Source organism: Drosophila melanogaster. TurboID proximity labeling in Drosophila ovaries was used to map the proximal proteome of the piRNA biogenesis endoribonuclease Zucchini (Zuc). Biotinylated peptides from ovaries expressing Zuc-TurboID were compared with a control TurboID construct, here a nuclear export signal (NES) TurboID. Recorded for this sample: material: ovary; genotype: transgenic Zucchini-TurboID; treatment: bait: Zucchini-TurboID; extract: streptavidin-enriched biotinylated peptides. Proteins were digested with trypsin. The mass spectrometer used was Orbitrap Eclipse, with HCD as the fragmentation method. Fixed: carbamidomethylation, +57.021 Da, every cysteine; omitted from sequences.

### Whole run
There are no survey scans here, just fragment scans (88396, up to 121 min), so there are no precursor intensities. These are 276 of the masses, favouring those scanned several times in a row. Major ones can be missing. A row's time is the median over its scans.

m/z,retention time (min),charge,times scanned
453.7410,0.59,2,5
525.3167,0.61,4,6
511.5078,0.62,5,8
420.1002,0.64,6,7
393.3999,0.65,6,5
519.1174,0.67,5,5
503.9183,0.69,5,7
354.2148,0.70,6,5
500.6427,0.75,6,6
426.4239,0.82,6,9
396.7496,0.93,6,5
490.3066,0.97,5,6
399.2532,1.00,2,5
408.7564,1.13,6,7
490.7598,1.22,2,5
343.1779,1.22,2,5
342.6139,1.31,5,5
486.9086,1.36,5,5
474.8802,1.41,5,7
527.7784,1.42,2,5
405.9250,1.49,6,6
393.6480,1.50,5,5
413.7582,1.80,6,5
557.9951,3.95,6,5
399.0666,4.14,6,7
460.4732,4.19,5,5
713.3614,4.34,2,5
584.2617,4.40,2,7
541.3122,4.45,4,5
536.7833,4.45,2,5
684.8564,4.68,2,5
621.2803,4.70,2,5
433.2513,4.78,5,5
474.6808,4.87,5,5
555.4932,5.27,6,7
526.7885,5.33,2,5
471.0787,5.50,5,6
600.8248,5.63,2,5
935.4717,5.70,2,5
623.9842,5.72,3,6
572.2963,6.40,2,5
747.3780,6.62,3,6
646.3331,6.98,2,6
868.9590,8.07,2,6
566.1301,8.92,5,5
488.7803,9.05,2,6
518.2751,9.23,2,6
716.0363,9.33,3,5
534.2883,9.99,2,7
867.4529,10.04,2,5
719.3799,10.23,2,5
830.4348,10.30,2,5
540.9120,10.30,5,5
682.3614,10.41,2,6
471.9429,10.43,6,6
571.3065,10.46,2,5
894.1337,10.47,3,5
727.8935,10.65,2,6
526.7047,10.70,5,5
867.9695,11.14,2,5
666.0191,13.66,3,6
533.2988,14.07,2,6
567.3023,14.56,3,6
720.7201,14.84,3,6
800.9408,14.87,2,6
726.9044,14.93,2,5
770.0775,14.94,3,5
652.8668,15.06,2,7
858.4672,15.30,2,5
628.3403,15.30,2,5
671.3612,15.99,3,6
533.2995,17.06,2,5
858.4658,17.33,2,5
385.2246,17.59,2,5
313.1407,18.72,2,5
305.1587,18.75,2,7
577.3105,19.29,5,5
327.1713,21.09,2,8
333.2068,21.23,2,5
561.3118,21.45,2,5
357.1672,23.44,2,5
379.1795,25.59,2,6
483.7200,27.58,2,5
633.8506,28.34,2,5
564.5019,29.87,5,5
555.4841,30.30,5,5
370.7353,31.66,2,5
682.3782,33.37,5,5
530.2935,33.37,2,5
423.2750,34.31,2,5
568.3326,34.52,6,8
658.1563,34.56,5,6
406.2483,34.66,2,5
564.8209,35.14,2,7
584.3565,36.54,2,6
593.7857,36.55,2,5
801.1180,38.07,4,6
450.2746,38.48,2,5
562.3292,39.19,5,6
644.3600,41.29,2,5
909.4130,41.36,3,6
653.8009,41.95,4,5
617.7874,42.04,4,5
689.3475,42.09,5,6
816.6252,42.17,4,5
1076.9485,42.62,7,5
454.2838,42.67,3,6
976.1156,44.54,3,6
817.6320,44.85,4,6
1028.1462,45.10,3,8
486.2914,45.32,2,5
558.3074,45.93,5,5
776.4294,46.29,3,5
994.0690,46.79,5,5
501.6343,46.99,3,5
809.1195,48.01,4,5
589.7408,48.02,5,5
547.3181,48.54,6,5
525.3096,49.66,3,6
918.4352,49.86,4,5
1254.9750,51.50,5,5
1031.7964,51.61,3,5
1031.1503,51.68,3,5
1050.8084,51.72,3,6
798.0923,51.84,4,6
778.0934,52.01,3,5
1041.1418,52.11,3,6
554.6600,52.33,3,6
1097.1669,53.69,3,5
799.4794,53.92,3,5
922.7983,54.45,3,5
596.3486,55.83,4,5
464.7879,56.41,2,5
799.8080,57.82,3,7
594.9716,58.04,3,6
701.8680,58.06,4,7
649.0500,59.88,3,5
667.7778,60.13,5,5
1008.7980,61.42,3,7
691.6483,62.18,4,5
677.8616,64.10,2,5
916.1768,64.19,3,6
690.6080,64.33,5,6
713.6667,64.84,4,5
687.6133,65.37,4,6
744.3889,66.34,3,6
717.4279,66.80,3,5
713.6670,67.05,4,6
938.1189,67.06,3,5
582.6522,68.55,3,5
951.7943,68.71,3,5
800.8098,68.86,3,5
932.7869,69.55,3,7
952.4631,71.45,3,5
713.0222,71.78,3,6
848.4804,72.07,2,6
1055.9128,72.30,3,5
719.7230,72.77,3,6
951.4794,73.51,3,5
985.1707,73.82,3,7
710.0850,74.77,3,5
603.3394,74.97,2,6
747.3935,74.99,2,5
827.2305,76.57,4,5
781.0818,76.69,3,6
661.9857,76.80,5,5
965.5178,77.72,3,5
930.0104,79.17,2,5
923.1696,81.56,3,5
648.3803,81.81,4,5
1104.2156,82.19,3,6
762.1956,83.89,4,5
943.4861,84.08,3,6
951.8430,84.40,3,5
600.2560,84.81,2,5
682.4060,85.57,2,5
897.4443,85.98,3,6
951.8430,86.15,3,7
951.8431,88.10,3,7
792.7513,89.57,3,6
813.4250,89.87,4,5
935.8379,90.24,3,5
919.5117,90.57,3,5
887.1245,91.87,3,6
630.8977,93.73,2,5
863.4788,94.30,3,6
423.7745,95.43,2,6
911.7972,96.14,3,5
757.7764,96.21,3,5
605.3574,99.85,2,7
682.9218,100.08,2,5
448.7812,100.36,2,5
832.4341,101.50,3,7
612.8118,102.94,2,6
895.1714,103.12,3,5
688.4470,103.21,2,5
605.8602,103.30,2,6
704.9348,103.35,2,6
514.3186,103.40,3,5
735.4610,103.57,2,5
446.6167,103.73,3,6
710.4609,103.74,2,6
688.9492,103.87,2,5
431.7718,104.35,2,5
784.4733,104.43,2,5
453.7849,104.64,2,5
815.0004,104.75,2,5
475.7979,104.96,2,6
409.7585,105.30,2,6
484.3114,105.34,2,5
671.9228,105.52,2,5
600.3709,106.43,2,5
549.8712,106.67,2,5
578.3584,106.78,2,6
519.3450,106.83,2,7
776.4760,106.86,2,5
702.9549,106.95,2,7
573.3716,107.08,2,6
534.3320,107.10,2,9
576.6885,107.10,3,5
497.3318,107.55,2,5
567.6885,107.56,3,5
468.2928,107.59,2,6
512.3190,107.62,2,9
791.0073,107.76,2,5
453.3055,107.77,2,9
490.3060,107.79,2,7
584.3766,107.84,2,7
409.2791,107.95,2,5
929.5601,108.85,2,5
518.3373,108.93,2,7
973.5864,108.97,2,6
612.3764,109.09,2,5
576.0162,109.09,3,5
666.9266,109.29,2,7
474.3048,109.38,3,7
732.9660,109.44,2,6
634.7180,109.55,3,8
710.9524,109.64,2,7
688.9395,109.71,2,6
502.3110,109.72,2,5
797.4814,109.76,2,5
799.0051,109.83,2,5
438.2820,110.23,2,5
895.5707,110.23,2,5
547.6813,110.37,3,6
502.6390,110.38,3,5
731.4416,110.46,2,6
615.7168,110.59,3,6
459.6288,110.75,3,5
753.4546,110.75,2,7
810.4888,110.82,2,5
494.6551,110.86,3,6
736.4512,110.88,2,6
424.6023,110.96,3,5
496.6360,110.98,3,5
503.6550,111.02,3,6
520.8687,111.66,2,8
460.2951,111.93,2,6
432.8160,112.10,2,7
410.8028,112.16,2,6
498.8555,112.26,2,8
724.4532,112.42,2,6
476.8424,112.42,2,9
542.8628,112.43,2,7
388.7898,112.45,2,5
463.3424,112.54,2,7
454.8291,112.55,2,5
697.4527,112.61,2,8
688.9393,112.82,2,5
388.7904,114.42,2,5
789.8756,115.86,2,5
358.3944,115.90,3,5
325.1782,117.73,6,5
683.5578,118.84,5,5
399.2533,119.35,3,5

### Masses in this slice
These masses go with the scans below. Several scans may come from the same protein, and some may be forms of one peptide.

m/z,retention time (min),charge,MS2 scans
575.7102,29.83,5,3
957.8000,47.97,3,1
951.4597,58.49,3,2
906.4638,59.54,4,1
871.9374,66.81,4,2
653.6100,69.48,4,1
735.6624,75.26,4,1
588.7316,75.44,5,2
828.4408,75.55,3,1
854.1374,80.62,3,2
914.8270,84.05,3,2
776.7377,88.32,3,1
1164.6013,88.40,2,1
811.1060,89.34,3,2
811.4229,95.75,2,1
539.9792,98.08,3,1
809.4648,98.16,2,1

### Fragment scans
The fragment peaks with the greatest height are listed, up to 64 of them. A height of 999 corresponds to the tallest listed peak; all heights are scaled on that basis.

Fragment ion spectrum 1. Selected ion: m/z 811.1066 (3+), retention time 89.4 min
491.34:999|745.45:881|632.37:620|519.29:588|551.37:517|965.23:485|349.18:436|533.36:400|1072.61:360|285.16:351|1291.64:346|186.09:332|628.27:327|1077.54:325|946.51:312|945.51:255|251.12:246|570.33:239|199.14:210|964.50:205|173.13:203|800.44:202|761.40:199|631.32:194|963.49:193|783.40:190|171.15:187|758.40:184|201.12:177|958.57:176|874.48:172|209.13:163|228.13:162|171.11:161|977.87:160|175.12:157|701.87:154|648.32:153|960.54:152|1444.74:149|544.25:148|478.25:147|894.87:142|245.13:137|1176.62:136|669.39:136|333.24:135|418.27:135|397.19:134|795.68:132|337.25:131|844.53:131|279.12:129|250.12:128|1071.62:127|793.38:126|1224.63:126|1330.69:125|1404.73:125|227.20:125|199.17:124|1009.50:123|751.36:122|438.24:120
Peak annotations: 745.45 [y7+] | 632.37 [y6+] | 519.29 [y5+] | 349.18 [y3+] | 1072.61 [y10+] | 251.12 [a2+] | 761.40 [b8+] | 958.57 [y9+] | 874.48 [b9+] | 228.13 [internal-AGV] | 175.12 [y1+] | 648.32 [b7+] | 1444.74 [y13+] | 844.53 [y8+] | 279.12 [b2+] | 1330.69 [y12+]
Candidate peptides:
#1 MFAGVAAILLNEENNVILGISSR [0.99]

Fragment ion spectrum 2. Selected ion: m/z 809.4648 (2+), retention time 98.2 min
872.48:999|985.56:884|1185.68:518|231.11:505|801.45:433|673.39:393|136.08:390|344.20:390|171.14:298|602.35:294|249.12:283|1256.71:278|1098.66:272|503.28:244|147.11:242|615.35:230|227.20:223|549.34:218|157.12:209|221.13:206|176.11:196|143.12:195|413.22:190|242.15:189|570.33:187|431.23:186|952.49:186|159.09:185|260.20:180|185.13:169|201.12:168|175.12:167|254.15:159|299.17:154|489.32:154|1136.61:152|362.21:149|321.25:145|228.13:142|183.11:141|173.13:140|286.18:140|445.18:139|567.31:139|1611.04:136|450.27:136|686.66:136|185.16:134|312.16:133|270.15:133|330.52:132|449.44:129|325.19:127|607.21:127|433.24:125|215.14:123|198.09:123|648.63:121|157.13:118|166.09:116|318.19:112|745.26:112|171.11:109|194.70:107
Peak annotations: 872.48 [y8+] | 985.56 [y9+] | 1185.68 [y11+] | 231.11 [b2-H2O+] | 801.45 [y7+] | 673.39 [y6+] | 344.20 [b3-H2O+] | 602.35 [y5+] | 249.12 [b2+] | 1256.71 [y12+] | 1098.66 [y10+] | 503.28 [y4+] | 147.11 [y1+] | 615.35 [b6-H2O+] | 221.13 [a2+] | 143.12 [internal-AV-CO] | 260.20 [y2+] | 185.13 [internal-LA] | 201.12 [internal-SL] | 299.17 [internal-QAV] | 362.21 [b3+] | 228.13 [internal-VQ] | 183.11 [internal-SL-H2O] | 173.13 [internal-SL-CO] | 286.18 [internal-TLA] | 433.24 [b4+] | 215.14 [internal-TL] | 157.13 [internal-LA-CO] | 171.11 [internal-AV]
Candidate peptides:
#1 FTLASLLAQAVQDIK [0.99]

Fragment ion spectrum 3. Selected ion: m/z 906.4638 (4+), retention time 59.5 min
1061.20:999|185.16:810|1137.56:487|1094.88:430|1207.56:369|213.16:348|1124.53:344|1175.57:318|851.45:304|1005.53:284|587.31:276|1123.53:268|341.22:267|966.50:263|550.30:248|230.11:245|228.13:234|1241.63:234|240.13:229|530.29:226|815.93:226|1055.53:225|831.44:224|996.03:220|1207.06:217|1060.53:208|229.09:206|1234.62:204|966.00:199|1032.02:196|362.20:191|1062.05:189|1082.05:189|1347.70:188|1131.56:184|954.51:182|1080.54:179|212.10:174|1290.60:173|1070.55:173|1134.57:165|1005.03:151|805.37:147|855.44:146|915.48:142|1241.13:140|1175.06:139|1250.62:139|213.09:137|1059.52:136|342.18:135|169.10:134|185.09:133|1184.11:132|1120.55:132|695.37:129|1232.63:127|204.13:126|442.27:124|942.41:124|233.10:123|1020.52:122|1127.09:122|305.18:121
Peak annotations: 1061.20 [y30+++] | 185.16 [a2+] | 1137.56 [y32+++] | 1094.88 [y31+++] | 213.16 [b2+] | 851.45 [y18++] | 587.31 [y7+] | 341.22 [b3+] | 966.50 [y20++ M+1] | 230.11 [internal-QT] | 228.13 [internal-VQ] | 530.29 [y6+] | 815.93 [y17++] | 831.44 [y9+] | 966.00 [y20++] | 362.20 [y4+] | 1082.05 [y22++] | 212.10 [internal-QT-H2O] | 915.48 [y19++] | 169.10 [internal-PA] | 185.09 [internal-SP] | 204.13 [y2+] | 442.27 [b4+] | 233.10 [internal-TM] | 305.18 [y3+]
Candidate peptides:
#1 LVQTPLTDRCYLTMTQALESRLGGSPFGPAGTGK [0.90]

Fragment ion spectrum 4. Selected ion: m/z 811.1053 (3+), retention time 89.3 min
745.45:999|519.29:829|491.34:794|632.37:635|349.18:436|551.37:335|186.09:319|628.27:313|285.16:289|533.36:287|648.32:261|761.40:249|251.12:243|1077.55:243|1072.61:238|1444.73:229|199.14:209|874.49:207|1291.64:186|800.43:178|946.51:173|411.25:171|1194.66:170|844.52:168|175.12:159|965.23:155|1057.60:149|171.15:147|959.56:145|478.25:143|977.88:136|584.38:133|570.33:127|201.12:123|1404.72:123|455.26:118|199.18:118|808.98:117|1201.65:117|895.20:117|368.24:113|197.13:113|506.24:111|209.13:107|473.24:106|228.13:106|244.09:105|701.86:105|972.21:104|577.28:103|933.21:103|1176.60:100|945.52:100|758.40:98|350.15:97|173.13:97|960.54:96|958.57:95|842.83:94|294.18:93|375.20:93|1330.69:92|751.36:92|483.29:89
Same precursor as scan 1 and at about the same time. The peaks in common include that scan's y5+, y6+, y7+, y8+, y9+, y10+, y12+ and y13+.
Peak annotations: 745.45 [y7+] | 519.29 [y5+] | 632.37 [y6+] | 349.18 [y3+] | 648.32 [b7+] | 761.40 [b8+] | 251.12 [a2+] | 1072.61 [y10+] | 1444.73 [y13+] | 874.49 [b9+] | 844.52 [y8+] | 175.12 [y1+] | 478.25 [a5+] | 201.12 [internal-IS] | 1201.65 [y11+] | 506.24 [b5+] | 228.13 [internal-LN] | 244.09 [internal-NE] | 577.28 [b6+] | 350.15 [b3+] | 173.13 [internal-IS-CO] | 958.57 [y9+] | 375.20 [internal-FAGV] | 1330.69 [y12+]
Candidate peptides:
#1 MFAGVAAILLNEENNVILGISSR [0.99]

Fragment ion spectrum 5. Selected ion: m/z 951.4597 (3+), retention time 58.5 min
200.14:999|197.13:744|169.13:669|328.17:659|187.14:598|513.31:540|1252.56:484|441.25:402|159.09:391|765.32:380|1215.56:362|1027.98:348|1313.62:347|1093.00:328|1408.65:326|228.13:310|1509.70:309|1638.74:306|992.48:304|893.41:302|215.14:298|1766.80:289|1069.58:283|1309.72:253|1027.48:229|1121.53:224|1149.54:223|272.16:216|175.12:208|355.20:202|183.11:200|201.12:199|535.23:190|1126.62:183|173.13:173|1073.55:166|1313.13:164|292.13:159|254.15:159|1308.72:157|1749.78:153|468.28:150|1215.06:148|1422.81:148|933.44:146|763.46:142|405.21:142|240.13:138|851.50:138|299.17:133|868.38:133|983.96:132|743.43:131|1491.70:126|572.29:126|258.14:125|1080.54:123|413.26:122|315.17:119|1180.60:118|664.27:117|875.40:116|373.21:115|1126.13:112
Peak annotations: 200.14 [a2+] | 328.17 [internal-PVM] | 1252.56 [y10+] | 441.25 [internal-IPVM] | 765.32 [y6+] | 1215.56 [y21++ M+1] | 1027.98 [y18++ M+1] | 1313.62 [y23++ M+1] | 1093.00 [y19++] | 1408.65 [y12+] | 228.13 [b2+] | 1509.70 [y13+] | 1638.74 [y14+] | 992.48 [y8+] | 893.41 [y7+] | 1766.80 [y15+] | 1027.48 [y18++] | 1121.53 [y9+] | 1149.54 [y20++] | 175.12 [y1+] | 535.23 [y4+] | 1313.13 [y23++] | 1749.78 [y15-NH3+] | 1215.06 [y21++] | 933.44 [y16++] | 240.13 [internal-TGV-H2O] | 983.96 [y17++] | 1491.70 [y13-H2O+] | 572.29 [internal-PVMLM] | 258.14 [internal-TGV] | 664.27 [y5+] | 875.40 [y7-H2O+]
Candidate peptides:
#1 NIPVMLMSTVQETGVMEVKTEACER [0.99]

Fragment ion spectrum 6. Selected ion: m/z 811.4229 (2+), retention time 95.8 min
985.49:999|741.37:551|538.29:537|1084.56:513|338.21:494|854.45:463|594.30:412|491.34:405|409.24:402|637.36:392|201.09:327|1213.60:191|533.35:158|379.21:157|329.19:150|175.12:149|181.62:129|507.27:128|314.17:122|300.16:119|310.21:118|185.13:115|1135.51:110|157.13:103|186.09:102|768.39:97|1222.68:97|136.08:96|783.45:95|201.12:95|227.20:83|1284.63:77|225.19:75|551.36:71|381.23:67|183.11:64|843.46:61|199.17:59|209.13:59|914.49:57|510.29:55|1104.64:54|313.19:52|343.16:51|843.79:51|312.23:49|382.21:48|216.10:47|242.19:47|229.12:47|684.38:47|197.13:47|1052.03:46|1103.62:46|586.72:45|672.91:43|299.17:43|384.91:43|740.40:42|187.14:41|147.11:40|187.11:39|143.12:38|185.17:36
Peak annotations: 985.49 [y8+] | 741.37 [y6+] | 538.29 [b5+] | 1084.56 [y9+] | 338.21 [b3+] | 854.45 [y7+] | 594.30 [y5+] | 409.24 [b4+] | 637.36 [b6+] | 201.09 [internal-AE] | 1213.60 [y10+] | 379.21 [y3+] | 175.12 [y1+] | 507.27 [y4+] | 314.17 [internal-IAE] | 300.16 [internal-AEV] | 310.21 [a3+] | 185.13 [internal-IA] | 157.13 [internal-IA-CO] | 186.09 [internal-QG] | 768.39 [b7+] | 201.12 [internal-EV-CO] | 1284.63 [y11+] | 510.29 [a5+] | 216.10 [internal-SQ] | 229.12 [internal-EV] | 197.13 [a2+] | 740.40 [a7+]
Candidate peptides:
#1 [Gln->pyro-Glu]-QLIAEVMLFSQGFR [0.99]

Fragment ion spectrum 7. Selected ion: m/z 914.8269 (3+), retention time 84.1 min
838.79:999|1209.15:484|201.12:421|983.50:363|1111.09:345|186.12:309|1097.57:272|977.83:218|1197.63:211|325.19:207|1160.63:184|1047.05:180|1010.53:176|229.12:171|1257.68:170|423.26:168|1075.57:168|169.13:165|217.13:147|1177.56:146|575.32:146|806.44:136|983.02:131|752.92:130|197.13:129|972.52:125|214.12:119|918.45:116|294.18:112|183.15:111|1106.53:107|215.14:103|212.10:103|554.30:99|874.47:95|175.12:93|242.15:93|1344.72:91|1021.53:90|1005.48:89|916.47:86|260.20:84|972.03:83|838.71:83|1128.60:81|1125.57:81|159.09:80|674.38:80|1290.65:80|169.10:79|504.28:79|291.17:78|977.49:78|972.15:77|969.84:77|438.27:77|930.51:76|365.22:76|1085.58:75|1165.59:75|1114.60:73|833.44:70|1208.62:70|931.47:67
Peak annotations: 838.79 [y22+++] | 1209.15 [y21++] | 201.12 [a2+] | 1111.09 [y19++] | 325.19 [internal-PVAG] | 1047.05 [y17++] | 1010.53 [y8+] | 229.12 [b2+] | 1257.68 [y22++] | 423.26 [y3+] | 1075.57 [y18++] | 575.32 [b6-H2O+] | 806.44 [y21+++] | 752.92 [b14++] | 294.18 [internal-PPV] | 554.30 [y4+] | 260.20 [y2+] | 159.09 [imm W] | 504.28 [b5-H2O+] | 365.22 [internal-PPVA]
Candidate peptides:
#1 DLPPVAGSIIWARQIDNQLTMYLK [0.90]

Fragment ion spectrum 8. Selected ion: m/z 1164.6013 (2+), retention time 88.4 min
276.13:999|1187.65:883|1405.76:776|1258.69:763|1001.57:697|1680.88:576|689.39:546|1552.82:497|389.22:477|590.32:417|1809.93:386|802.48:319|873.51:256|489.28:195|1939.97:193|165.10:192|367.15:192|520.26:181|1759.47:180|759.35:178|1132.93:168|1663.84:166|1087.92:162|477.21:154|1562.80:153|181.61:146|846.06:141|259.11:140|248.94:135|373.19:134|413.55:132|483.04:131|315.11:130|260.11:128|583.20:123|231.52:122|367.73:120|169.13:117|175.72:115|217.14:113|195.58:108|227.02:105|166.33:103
Peak annotations: 276.13 [b2+] | 1187.65 [y10+] | 1405.76 [y12+] | 1258.69 [y11+] | 1001.57 [y9+] | 1680.88 [y14+] | 689.39 [y6+] | 1552.82 [y13+] | 389.22 [b3+] | 590.32 [y5+] | 802.48 [y7+] | 873.51 [y8+] | 489.28 [y4+] | 1939.97 [y16+] | 520.26 [b4+] | 759.35 [b6-NH3+] | 1663.84 [y14-NH3+] | 259.11 [b2-NH3+] | 373.19 [internal-QIM] | 260.11 [internal-MQ]
Candidate peptides:
#1 FQIMQQFFAWQAIVTSQVR [0.99]

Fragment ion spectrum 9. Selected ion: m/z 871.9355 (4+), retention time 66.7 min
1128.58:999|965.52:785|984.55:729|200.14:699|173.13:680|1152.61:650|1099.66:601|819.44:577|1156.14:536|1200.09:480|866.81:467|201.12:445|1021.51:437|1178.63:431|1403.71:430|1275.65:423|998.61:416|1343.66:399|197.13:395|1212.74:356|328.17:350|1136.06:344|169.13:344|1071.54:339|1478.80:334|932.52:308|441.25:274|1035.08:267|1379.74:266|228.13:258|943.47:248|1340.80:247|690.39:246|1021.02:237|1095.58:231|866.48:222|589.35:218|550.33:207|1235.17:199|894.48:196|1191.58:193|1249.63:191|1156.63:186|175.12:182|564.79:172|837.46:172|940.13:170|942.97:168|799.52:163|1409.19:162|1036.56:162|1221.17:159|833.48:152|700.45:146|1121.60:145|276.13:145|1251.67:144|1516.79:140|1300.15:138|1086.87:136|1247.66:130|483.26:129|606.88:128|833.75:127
Compared with scan 5, this peptide measures about 632.36 Da heavier. The peaks in common include that scan's b2+ and y1+. Moved by the same mass, divided by the ion's charge: scan 5's y16++ to 1249.63 (y21++ here), y17++ to 1300.15 (y22++ here), y19++ to 1409.19 (y24++ here).
Peak annotations: 200.14 [a2+] | 1200.09 [y20++] | 1021.51 [y17++ M+1] | 1343.66 [b12+] | 1136.06 [y19++] | 1071.54 [y18++] | 228.13 [b2+] | 943.47 [y15++ M+1] | 1021.02 [y17++] | 1191.58 [y20-NH3++] | 1249.63 [y21++] | 175.12 [y1+] | 942.97 [y15++] | 1409.19 [y24++] | 1300.15 [y22++]
Candidate peptides:
#1 NIPVMLMSTVQETGVMEVKTEACERLLSYR [0.90]

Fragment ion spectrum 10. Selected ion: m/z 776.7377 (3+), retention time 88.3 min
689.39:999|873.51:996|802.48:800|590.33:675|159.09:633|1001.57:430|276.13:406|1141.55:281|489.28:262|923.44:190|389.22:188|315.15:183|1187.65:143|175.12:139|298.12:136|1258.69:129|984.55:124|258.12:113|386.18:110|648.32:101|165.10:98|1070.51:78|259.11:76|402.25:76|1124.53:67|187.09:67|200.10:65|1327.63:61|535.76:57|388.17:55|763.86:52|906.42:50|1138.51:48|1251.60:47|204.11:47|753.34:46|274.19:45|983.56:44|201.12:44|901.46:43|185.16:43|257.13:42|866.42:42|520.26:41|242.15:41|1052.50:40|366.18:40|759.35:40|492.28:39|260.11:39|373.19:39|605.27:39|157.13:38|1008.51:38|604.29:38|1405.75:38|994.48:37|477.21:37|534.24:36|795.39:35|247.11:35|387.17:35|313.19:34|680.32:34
Same neutral mass as scan 8, at another charge and at about the same time. Shared peaks include scan 8's y5+, y6+, y7+, y8+, y9+, y10+, y11+ and y12+.
Peak annotations: 689.39 [y6+] | 873.51 [y8+] | 802.48 [y7+] | 590.33 [y5+] | 159.09 [imm W] | 1001.57 [y9+] | 276.13 [b2+] | 1141.55 [b9+] | 489.28 [y4+] | 923.44 [b7+] | 389.22 [b3+] | 315.15 [internal-WQ] | 1187.65 [y10+] | 175.12 [y1+] | 1258.69 [y11+] | 984.55 [y9-NH3+] | 258.12 [b2-H2O+] | 386.18 [internal-AWQ] | 648.32 [b5+] | 1070.51 [b8+] | 259.11 [b2-NH3+] | 402.25 [y3+] | 1124.53 [b9-NH3+] | 200.10 [internal-QA] | 1327.63 [b10+] | 388.17 [internal-MQQ] | 906.42 [b7-NH3+] | 274.19 [y2+] | 983.56 [y9-H2O+] | 201.12 [internal-VT] | 257.13 [internal-QQ] | 520.26 [b4+] | 242.15 [internal-QI] | 1052.50 [b8-H2O+] | 366.18 [internal-FFA] | 759.35 [b6-NH3+] | 492.28 [y9-H2O++] | 260.11 [internal-MQ] | 373.19 [internal-QIM] | 1405.75 [y12+] | 313.19 [internal-QAI]
Candidate peptides:
#1 FQIMQQFFAWQAIVTSQVR [0.99]

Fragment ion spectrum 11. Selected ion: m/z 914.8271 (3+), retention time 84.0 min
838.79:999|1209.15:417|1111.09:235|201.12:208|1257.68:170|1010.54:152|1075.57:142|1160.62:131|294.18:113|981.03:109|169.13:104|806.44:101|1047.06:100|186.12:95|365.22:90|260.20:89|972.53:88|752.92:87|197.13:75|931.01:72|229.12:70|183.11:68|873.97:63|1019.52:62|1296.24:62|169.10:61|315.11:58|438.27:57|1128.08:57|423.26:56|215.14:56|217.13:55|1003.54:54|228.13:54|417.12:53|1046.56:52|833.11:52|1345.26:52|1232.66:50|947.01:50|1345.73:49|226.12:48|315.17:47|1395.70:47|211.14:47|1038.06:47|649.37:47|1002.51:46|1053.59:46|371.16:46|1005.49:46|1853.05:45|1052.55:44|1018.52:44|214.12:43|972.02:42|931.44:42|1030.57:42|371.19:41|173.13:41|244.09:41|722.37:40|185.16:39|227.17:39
The same precursor as scan 7 and at about the same time. Shared peaks include scan 7's y8+, y17++, y18++, y19++, y21++, y21+++, y22++ and y22+++.
Peak annotations: 838.79 [y22+++] | 1209.15 [y21++] | 1111.09 [y19++] | 201.12 [a2+] | 1257.68 [y22++] | 1010.54 [y8+] | 1075.57 [y18++] | 1160.62 [b21++] | 294.18 [internal-PPV] | 806.44 [y21+++] | 1047.06 [y17++] | 365.22 [internal-PPVA] | 260.20 [y2+] | 752.92 [b14++] | 229.12 [b2+] | 423.26 [y3+] | 1003.54 [y16++] | 228.13 [internal-VAG] | 947.01 [y15++] | 315.17 [internal-VAGS] | 1038.06 [y17-H2O++]
Candidate peptides:
#1 DLPPVAGSIIWARQIDNQLTMYLK [0.90]

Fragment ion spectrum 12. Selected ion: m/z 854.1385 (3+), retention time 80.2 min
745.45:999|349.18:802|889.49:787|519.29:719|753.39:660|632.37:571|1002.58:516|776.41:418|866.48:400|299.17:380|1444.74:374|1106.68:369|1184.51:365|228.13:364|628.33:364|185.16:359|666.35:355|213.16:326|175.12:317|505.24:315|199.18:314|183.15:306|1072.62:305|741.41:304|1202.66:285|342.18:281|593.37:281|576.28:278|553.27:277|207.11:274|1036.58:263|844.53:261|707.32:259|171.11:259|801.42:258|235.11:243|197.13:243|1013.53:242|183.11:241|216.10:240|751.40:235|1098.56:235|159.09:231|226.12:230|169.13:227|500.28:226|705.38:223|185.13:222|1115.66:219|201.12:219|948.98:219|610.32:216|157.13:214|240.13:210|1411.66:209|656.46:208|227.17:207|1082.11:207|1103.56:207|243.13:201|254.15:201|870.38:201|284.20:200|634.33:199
Peak annotations: 745.45 [y7+] | 349.18 [y3+] | 889.49 [b9+] | 519.29 [y5+] | 632.37 [y6+] | 1002.58 [b10+] | 776.41 [b8+] | 299.17 [internal-AGVA] | 1444.74 [y13+] | 228.13 [internal-AGV] | 175.12 [y1+] | 1072.62 [y10+] | 844.53 [y8+] | 801.42 [b15++] | 705.38 [b7+] | 1115.66 [b11+] | 284.20 [internal-ILG] | 634.33 [b6+]
Candidate peptides:
#1 KMFAGVAAILLNEENNVILGISSR via the M+1 peak [0.99]

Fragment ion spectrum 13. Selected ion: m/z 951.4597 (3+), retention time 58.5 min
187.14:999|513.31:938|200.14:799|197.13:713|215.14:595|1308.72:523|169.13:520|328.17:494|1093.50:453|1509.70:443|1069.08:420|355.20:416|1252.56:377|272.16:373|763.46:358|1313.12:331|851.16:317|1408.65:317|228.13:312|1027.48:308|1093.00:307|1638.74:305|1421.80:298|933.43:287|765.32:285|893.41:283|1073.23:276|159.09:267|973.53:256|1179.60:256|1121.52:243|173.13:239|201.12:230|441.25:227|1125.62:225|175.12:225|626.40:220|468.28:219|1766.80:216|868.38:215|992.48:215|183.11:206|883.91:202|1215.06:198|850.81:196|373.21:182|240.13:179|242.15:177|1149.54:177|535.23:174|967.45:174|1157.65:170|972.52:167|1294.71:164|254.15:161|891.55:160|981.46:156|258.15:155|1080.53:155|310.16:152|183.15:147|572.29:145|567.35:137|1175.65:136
The same precursor as scan 5 and at about the same time. Shared peaks include that scan's y14+, y15+, y16++, y18++, y19++, y20++, y21++ and y23++.
Peak annotations: 200.14 [a2+] | 328.17 [internal-PVM] | 1093.50 [y19++ M+1] | 1509.70 [y13+] | 1252.56 [y10+] | 1313.12 [y23++] | 1408.65 [y12+] | 228.13 [b2+] | 1027.48 [y18++] | 1093.00 [y19++] | 1638.74 [y14+] | 933.43 [y16++] | 765.32 [y6+] | 893.41 [y7+] | 1121.52 [y9+] | 441.25 [internal-IPVM] | 175.12 [y1+] | 1766.80 [y15+] | 992.48 [y8+] | 883.91 [y15++] | 1215.06 [y21++] | 240.13 [internal-TGV-H2O] | 1149.54 [y20++] | 535.23 [y4+] | 258.15 [internal-TGV] | 572.29 [internal-PVMLM]
Candidate peptides:
#1 NIPVMLMSTVQETGVMEVKTEACER [0.99]

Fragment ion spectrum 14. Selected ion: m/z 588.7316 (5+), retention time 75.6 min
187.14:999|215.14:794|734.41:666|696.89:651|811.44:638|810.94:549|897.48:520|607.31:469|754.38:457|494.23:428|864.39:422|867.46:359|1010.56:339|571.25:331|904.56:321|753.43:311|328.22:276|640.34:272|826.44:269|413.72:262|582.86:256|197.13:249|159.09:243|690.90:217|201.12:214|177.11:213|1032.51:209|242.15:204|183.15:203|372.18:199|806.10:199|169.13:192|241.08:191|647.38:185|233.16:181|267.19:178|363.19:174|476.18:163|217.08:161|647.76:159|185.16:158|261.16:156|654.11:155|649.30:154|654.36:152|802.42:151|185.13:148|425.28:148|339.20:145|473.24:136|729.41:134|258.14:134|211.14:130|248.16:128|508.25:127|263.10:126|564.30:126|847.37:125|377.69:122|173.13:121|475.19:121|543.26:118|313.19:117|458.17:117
Peak annotations: 187.14 [a2+] | 215.14 [b2+] | 734.41 [y13++] | 904.56 [y8+] | 328.22 [b3+] | 582.86 [y10++] | 197.13 [b2-H2O+] | 690.90 [y12++] | 806.10 [y21+++] | 647.38 [y11++] | 425.28 [b4+] | 729.41 [y19+++] | 248.16 [y2+]
Candidate peptides:
#1 TLLPVETSRFQSISSEFLGLMKKVTK [0.90]

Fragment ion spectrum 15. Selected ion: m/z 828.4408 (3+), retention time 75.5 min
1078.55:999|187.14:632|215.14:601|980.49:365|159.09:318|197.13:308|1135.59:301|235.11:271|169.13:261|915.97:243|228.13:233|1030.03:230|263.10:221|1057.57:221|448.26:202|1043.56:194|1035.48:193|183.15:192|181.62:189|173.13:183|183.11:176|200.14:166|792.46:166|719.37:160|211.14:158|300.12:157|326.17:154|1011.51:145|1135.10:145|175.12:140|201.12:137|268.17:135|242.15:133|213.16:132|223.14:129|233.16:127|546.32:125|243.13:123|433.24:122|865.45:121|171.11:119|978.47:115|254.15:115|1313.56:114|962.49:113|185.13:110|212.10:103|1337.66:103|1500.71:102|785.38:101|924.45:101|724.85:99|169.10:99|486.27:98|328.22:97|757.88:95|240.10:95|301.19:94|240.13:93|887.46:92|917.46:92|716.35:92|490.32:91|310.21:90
Peak annotations: 1078.55 [y19++] | 187.14 [a2+] | 215.14 [b2+] | 980.49 [y17++] | 197.13 [b2-H2O+] | 1135.59 [y20++ M+1] | 915.97 [y16++] | 1030.03 [y18++] | 448.26 [y4+] | 719.37 [y19+++] | 326.17 [internal-PVE] | 1011.51 [y9+] | 1135.10 [y20++] | 865.45 [y15++] | 328.22 [b3+] | 310.21 [b3-H2O+]
Candidate peptides:
#1 TLLPVETSRFQSISSEFLGLMK [0.90]

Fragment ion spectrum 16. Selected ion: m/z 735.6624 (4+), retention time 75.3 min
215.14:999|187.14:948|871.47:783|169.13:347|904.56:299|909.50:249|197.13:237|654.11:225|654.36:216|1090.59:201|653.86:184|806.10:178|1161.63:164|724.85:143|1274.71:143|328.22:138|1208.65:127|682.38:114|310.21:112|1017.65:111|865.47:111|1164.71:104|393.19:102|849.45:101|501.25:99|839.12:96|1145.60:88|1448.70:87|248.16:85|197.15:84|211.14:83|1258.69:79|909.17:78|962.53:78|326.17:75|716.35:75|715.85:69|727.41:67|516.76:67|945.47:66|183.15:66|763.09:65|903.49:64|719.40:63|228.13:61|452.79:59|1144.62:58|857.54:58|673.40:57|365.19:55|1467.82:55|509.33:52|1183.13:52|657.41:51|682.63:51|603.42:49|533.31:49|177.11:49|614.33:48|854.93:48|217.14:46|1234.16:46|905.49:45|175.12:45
The same neutral mass as scan 14, in a different charge state and at about the same time. Recurring here: that scan's b2+, b3+, y2+, y8+ and y21+++.
Peak annotations: 215.14 [b2+] | 187.14 [a2+] | 871.47 [y23+++] | 904.56 [y8+] | 909.50 [y24+++ M+1] | 197.13 [b2-H2O+] | 654.11 [y23++++ M+1] | 654.36 [y23++++ M+2] | 653.86 [y23++++] | 806.10 [y21+++] | 328.22 [b3+] | 1208.65 [y21++] | 682.38 [y12-NH3++] | 310.21 [b3-H2O+] | 1017.65 [y9+] | 1164.71 [y10+] | 839.12 [y22+++] | 248.16 [y2+] | 211.14 [internal-LP] | 909.17 [y24+++] | 326.17 [internal-PVE] | 183.15 [internal-LP-CO] | 763.09 [y20+++] | 452.79 [y8++] | 1467.82 [y13+] | 509.33 [y9++] | 603.42 [y5+]
Candidate peptides:
#1 TLLPVETSRFQSISSEFLGLMKKVTK [0.90]

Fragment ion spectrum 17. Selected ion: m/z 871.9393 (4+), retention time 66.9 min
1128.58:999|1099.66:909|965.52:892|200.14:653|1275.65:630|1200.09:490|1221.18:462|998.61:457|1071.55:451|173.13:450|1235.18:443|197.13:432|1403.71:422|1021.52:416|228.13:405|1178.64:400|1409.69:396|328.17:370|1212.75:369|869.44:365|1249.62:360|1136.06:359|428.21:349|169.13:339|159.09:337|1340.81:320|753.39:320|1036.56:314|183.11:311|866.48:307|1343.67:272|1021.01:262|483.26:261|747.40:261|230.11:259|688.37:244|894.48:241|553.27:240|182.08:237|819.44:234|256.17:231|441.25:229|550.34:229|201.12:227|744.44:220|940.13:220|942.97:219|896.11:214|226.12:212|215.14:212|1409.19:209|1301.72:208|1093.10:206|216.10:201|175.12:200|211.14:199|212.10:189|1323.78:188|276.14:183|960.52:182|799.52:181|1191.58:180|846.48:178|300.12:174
Same precursor as scan 9 and at about the same time. Shared peaks include that scan's y1+, y15++, y17++, y18++, y19++, y20++, y21++ and y24++.
Peak annotations: 200.14 [a2+] | 1200.09 [y20++] | 1071.55 [y18++] | 1021.52 [y17++ M+1] | 228.13 [b2+] | 1409.69 [y24++ M+1] | 328.17 [internal-PVM] | 1249.62 [y21++] | 1136.06 [y19++] | 1343.67 [b12+] | 1021.01 [y17++] | 441.25 [internal-IPVM] | 942.97 [y15++] | 896.11 [y23+++] | 1409.19 [y24++] | 175.12 [y1+] | 1191.58 [y20-NH3++]
Candidate peptides:
#1 NIPVMLMSTVQETGVMEVKTEACERLLSYR [0.90]

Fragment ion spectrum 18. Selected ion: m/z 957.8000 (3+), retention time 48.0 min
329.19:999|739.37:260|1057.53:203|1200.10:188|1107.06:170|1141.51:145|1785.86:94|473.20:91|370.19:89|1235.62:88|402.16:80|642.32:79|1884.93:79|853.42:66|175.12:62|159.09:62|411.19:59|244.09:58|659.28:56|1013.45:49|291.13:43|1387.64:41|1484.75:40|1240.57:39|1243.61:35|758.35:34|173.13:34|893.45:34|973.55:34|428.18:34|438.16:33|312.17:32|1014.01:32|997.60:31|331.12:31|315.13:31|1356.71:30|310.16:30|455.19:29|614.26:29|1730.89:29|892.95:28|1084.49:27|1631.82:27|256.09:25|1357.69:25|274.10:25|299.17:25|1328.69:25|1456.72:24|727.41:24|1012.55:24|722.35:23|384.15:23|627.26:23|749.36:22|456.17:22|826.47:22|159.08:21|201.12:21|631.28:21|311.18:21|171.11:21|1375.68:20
Peak annotations: 329.19 [y3+] | 739.37 [y7+] | 1057.53 [y19++] | 1200.10 [y21++] | 1107.06 [y20++] | 1141.51 [y11+] | 473.20 [b5+] | 370.19 [y7++] | 1235.62 [y22++] | 402.16 [b4+] | 642.32 [y6+] | 853.42 [y8+] | 175.12 [y1+] | 159.09 [imm W] | 411.19 [internal-PPTD] | 244.09 [internal-DQ] | 659.28 [b6+] | 1013.45 [y9+] | 1387.64 [y13+] | 1484.75 [b13+] | 1240.57 [y12+] | 1243.61 [b11+] | 758.35 [b7+] | 173.13 [internal-SL-CO] | 893.45 [y16++ M+1] | 312.17 [y3-NH3+] | 1014.01 [y18++] | 331.12 [internal-SDQ] | 315.13 [internal-DQA] | 455.19 [b5-H2O+] | 1730.89 [b15+] | 892.95 [y16++] | 1084.49 [y10+] | 1631.82 [b14+] | 256.09 [b3-H2O+] | 274.10 [b3+] | 722.35 [y7-NH3+] | 384.15 [b4-H2O+] | 749.36 [y14-H2O++] | 456.17 [b5-NH3+] | 159.08 [b2+] | 201.12 [internal-SL] | 631.28 [a6+] | 311.18 [y3-H2O+]
Candidate peptides:
#1 ASDQAWVSLERIQFVGACNPPTDPGR [0.99]

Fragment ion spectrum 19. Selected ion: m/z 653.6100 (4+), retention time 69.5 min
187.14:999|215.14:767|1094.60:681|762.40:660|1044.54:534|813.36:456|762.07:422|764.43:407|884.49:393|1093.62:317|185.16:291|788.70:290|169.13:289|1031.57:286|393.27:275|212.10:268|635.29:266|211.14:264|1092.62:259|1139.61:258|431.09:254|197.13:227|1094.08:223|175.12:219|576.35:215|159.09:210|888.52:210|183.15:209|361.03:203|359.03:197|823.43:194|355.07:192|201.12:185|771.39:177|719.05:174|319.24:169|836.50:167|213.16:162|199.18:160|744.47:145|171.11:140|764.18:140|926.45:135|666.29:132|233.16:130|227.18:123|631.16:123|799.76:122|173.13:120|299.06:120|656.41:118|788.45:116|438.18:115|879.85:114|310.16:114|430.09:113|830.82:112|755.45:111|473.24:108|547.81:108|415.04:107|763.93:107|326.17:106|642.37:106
Against scan 15, this peptide measures about 128.11 Da heavier. Shared peaks include scan 15's b2+. Moved by the same mass, divided by the ion's charge: that scan's y9+ to 1139.61 (y10+ here), y17++ to 1044.54 (y18++ here), y18++ to 1094.08 (y19++ here), y19+++ to 762.07 (y20+++ here).
Peak annotations: 187.14 [a2+] | 215.14 [b2+] | 762.40 [y20+++ M+1] | 1044.54 [y18++] | 762.07 [y20+++] | 1139.61 [y10+] | 197.13 [b2-H2O+] | 1094.08 [y19++] | 576.35 [y5+] | 836.50 [y7+] | 799.76 [y21+++] | 326.17 [internal-PVE]
Candidate peptides:
#1 TLLPVETSRFQSISSEFLGLMKK [0.90]

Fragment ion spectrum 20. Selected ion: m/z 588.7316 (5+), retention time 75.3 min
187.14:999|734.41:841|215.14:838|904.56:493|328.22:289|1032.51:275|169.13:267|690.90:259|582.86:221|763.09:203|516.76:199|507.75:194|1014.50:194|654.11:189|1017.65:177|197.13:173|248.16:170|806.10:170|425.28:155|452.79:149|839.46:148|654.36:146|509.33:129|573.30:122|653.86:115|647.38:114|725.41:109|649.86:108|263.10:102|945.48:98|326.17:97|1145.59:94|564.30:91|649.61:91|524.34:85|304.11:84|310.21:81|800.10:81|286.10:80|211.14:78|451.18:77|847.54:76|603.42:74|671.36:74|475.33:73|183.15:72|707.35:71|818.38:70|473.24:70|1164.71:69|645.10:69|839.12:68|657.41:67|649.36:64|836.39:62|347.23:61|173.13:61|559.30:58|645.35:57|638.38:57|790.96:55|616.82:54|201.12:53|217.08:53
The same precursor as scan 14 and at about the same time. Shared peaks include that scan's b4+, y2+, y8+, y10++, y11++, y12++, y13++ and y21+++.
Peak annotations: 187.14 [a2+] | 734.41 [y13++] | 215.14 [b2+] | 904.56 [y8+] | 328.22 [b3+] | 690.90 [y12++] | 582.86 [y10++] | 763.09 [y20+++] | 1017.65 [y9+] | 197.13 [b2-H2O+] | 248.16 [y2+] | 806.10 [y21+++] | 425.28 [b4+] | 452.79 [y8++] | 839.46 [y22+++ M+1] | 509.33 [y9++] | 647.38 [y11++] | 725.41 [y13-H2O++] | 326.17 [internal-PVE] | 524.34 [b5+] | 304.11 [internal-SSE] | 310.21 [b3-H2O+] | 286.10 [internal-SSE-H2O] | 211.14 [internal-LP] | 451.18 [internal-SSEF] | 847.54 [y7+] | 603.42 [y5+] | 671.36 [b12-H2O++] | 475.33 [y4+] | 183.15 [internal-LP-CO] | 1164.71 [y10+] | 839.12 [y22+++] | 347.23 [y3+] | 173.13 [internal-SI-CO] | 638.38 [y11-H2O++] | 790.96 [y14++] | 201.12 [internal-SI] | 217.08 [internal-SE]
Candidate peptides:
#1 TLLPVETSRFQSISSEFLGLMKKVTK [0.99]

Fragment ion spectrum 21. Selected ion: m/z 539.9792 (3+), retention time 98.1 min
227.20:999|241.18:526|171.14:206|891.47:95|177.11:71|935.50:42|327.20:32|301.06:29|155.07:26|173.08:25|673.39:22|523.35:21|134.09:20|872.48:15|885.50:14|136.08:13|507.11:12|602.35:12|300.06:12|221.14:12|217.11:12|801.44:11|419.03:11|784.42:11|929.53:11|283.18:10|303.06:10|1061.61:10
Same neutral mass as scan 2, in a different charge state and at about the same time. Shared peaks include that scan's y5+, y6+, y7+ and y8+.
Peak annotations: 673.39 [y6+] | 872.48 [y8+] | 602.35 [y5+] | 801.44 [y7+] | 784.42 [y7-NH3+]
Candidate peptides:
#1 FTLASLLAQAVQDIK [0.90]

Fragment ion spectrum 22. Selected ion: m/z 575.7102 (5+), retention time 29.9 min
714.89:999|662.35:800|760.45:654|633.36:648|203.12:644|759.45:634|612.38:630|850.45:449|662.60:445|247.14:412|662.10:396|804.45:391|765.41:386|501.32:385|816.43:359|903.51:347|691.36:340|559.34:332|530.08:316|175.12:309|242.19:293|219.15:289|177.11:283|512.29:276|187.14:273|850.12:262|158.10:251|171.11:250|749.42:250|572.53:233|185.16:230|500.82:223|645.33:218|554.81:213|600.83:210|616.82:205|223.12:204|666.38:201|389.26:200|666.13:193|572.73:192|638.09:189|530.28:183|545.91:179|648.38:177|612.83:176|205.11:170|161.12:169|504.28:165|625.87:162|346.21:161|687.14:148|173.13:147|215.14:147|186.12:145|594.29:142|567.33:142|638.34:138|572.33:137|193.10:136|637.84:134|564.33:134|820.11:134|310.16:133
Peak annotations: 714.89 [y11++] | 633.36 [y10++] | 765.41 [y12++] | 175.12 [y1+] | 512.29 [y4+] | 616.82 [b11++] | 820.11 [y20+++]
Candidate peptides:
#1 MATIMKRQASNLTYLEQVRQHLSR [0.90]

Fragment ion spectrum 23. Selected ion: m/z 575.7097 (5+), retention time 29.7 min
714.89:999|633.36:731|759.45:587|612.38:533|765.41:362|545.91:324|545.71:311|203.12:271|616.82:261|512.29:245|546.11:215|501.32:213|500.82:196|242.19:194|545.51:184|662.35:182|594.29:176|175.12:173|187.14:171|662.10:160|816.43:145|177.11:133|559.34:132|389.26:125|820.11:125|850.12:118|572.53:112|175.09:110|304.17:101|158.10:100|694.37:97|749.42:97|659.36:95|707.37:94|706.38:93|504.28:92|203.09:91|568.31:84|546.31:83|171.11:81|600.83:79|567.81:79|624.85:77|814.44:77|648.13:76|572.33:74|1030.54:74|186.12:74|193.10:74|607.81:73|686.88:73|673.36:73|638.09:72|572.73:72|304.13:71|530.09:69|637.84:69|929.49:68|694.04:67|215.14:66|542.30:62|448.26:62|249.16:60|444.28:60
Same precursor as scan 22 and at about the same time. The peaks in common include that scan's b11++, y1+, y4+, y10++, y11++, y12++ and y20+++.
Peak annotations: 714.89 [y11++] | 633.36 [y10++] | 765.41 [y12++] | 616.82 [b11++] | 512.29 [y4+] | 175.12 [y1+] | 820.11 [y20+++] | 175.09 [a2+] | 706.38 [y11-NH3++] | 203.09 [b2+] | 568.31 [y9-NH3++] | 567.81 [y9-H2O++] | 624.85 [y10-NH3++] | 814.44 [b7-H2O+] | 607.81 [b11-H2O++] | 673.36 [b12++] | 304.13 [b3+] | 448.26 [y7++]
Candidate peptides:
#1 MATIMKRQASNLTYLEQVRQHLSR [0.90]

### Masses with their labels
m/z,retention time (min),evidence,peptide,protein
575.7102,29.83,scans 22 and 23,MATIMKRQASNLTYLEQVRQHLSR,Non1
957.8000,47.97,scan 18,ASDQAWVSLERIQFVGACNPPTDPGR,Dhc64C
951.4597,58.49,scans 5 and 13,NIPVMLMSTVQETGVMEVKTEACER,Non1
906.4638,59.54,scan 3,LVQTPLTDRCYLTMTQALESRLGGSPFGPAGTGK,Dhc64C
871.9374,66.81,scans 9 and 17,NIPVMLMSTVQETGVMEVKTEACERLLSYR,Non1
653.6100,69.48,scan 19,TLLPVETSRFQSISSEFLGLMKK,Dhc64C
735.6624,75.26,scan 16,TLLPVETSRFQSISSEFLGLMKKVTK,Dhc64C
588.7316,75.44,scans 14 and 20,TLLPVETSRFQSISSEFLGLMKKVTK,Dhc64C
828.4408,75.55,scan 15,TLLPVETSRFQSISSEFLGLMK,Dhc64C
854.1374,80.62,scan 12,KMFAGVAAILLNEENNVILGISSR via the M+1 peak,Dhc64C
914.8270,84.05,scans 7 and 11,DLPPVAGSIIWARQIDNQLTMYLK,Dhc64C
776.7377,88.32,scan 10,FQIMQQFFAWQAIVTSQVR,Dhc64C
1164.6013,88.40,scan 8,FQIMQQFFAWQAIVTSQVR,Dhc64C
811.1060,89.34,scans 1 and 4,MFAGVAAILLNEENNVILGISSR,Dhc64C
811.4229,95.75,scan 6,[Gln->pyro-Glu]-QLIAEVMLFSQGFR,Dhc64C
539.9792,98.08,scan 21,FTLASLLAQAVQDIK,Dhc64C
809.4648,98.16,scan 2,FTLASLLAQAVQDIK,Dhc64C

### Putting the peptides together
- Scans 1, 2, 3, 4, 6, 7, 8, 10, 11, 12, 14, 15, 16, 18, 19, 20 and 21: 11 peptides of Dynein heavy chain, cytoplasmic (Dhc64C, P37276). These scans cover residues 634-657, 974-992, 1549-1574, 1646-1669, 1701-1715, 1868-1901, 2032-2045 and 2680-2705 of its 4639 residues.
- Scans 5, 9, 13, 17, 22 and 23: 3 peptides of Nucleolar GTP-binding protein 1 (Non1, Q9V411). These scans cover residues 137-160 and 315-344 of its 652 residues.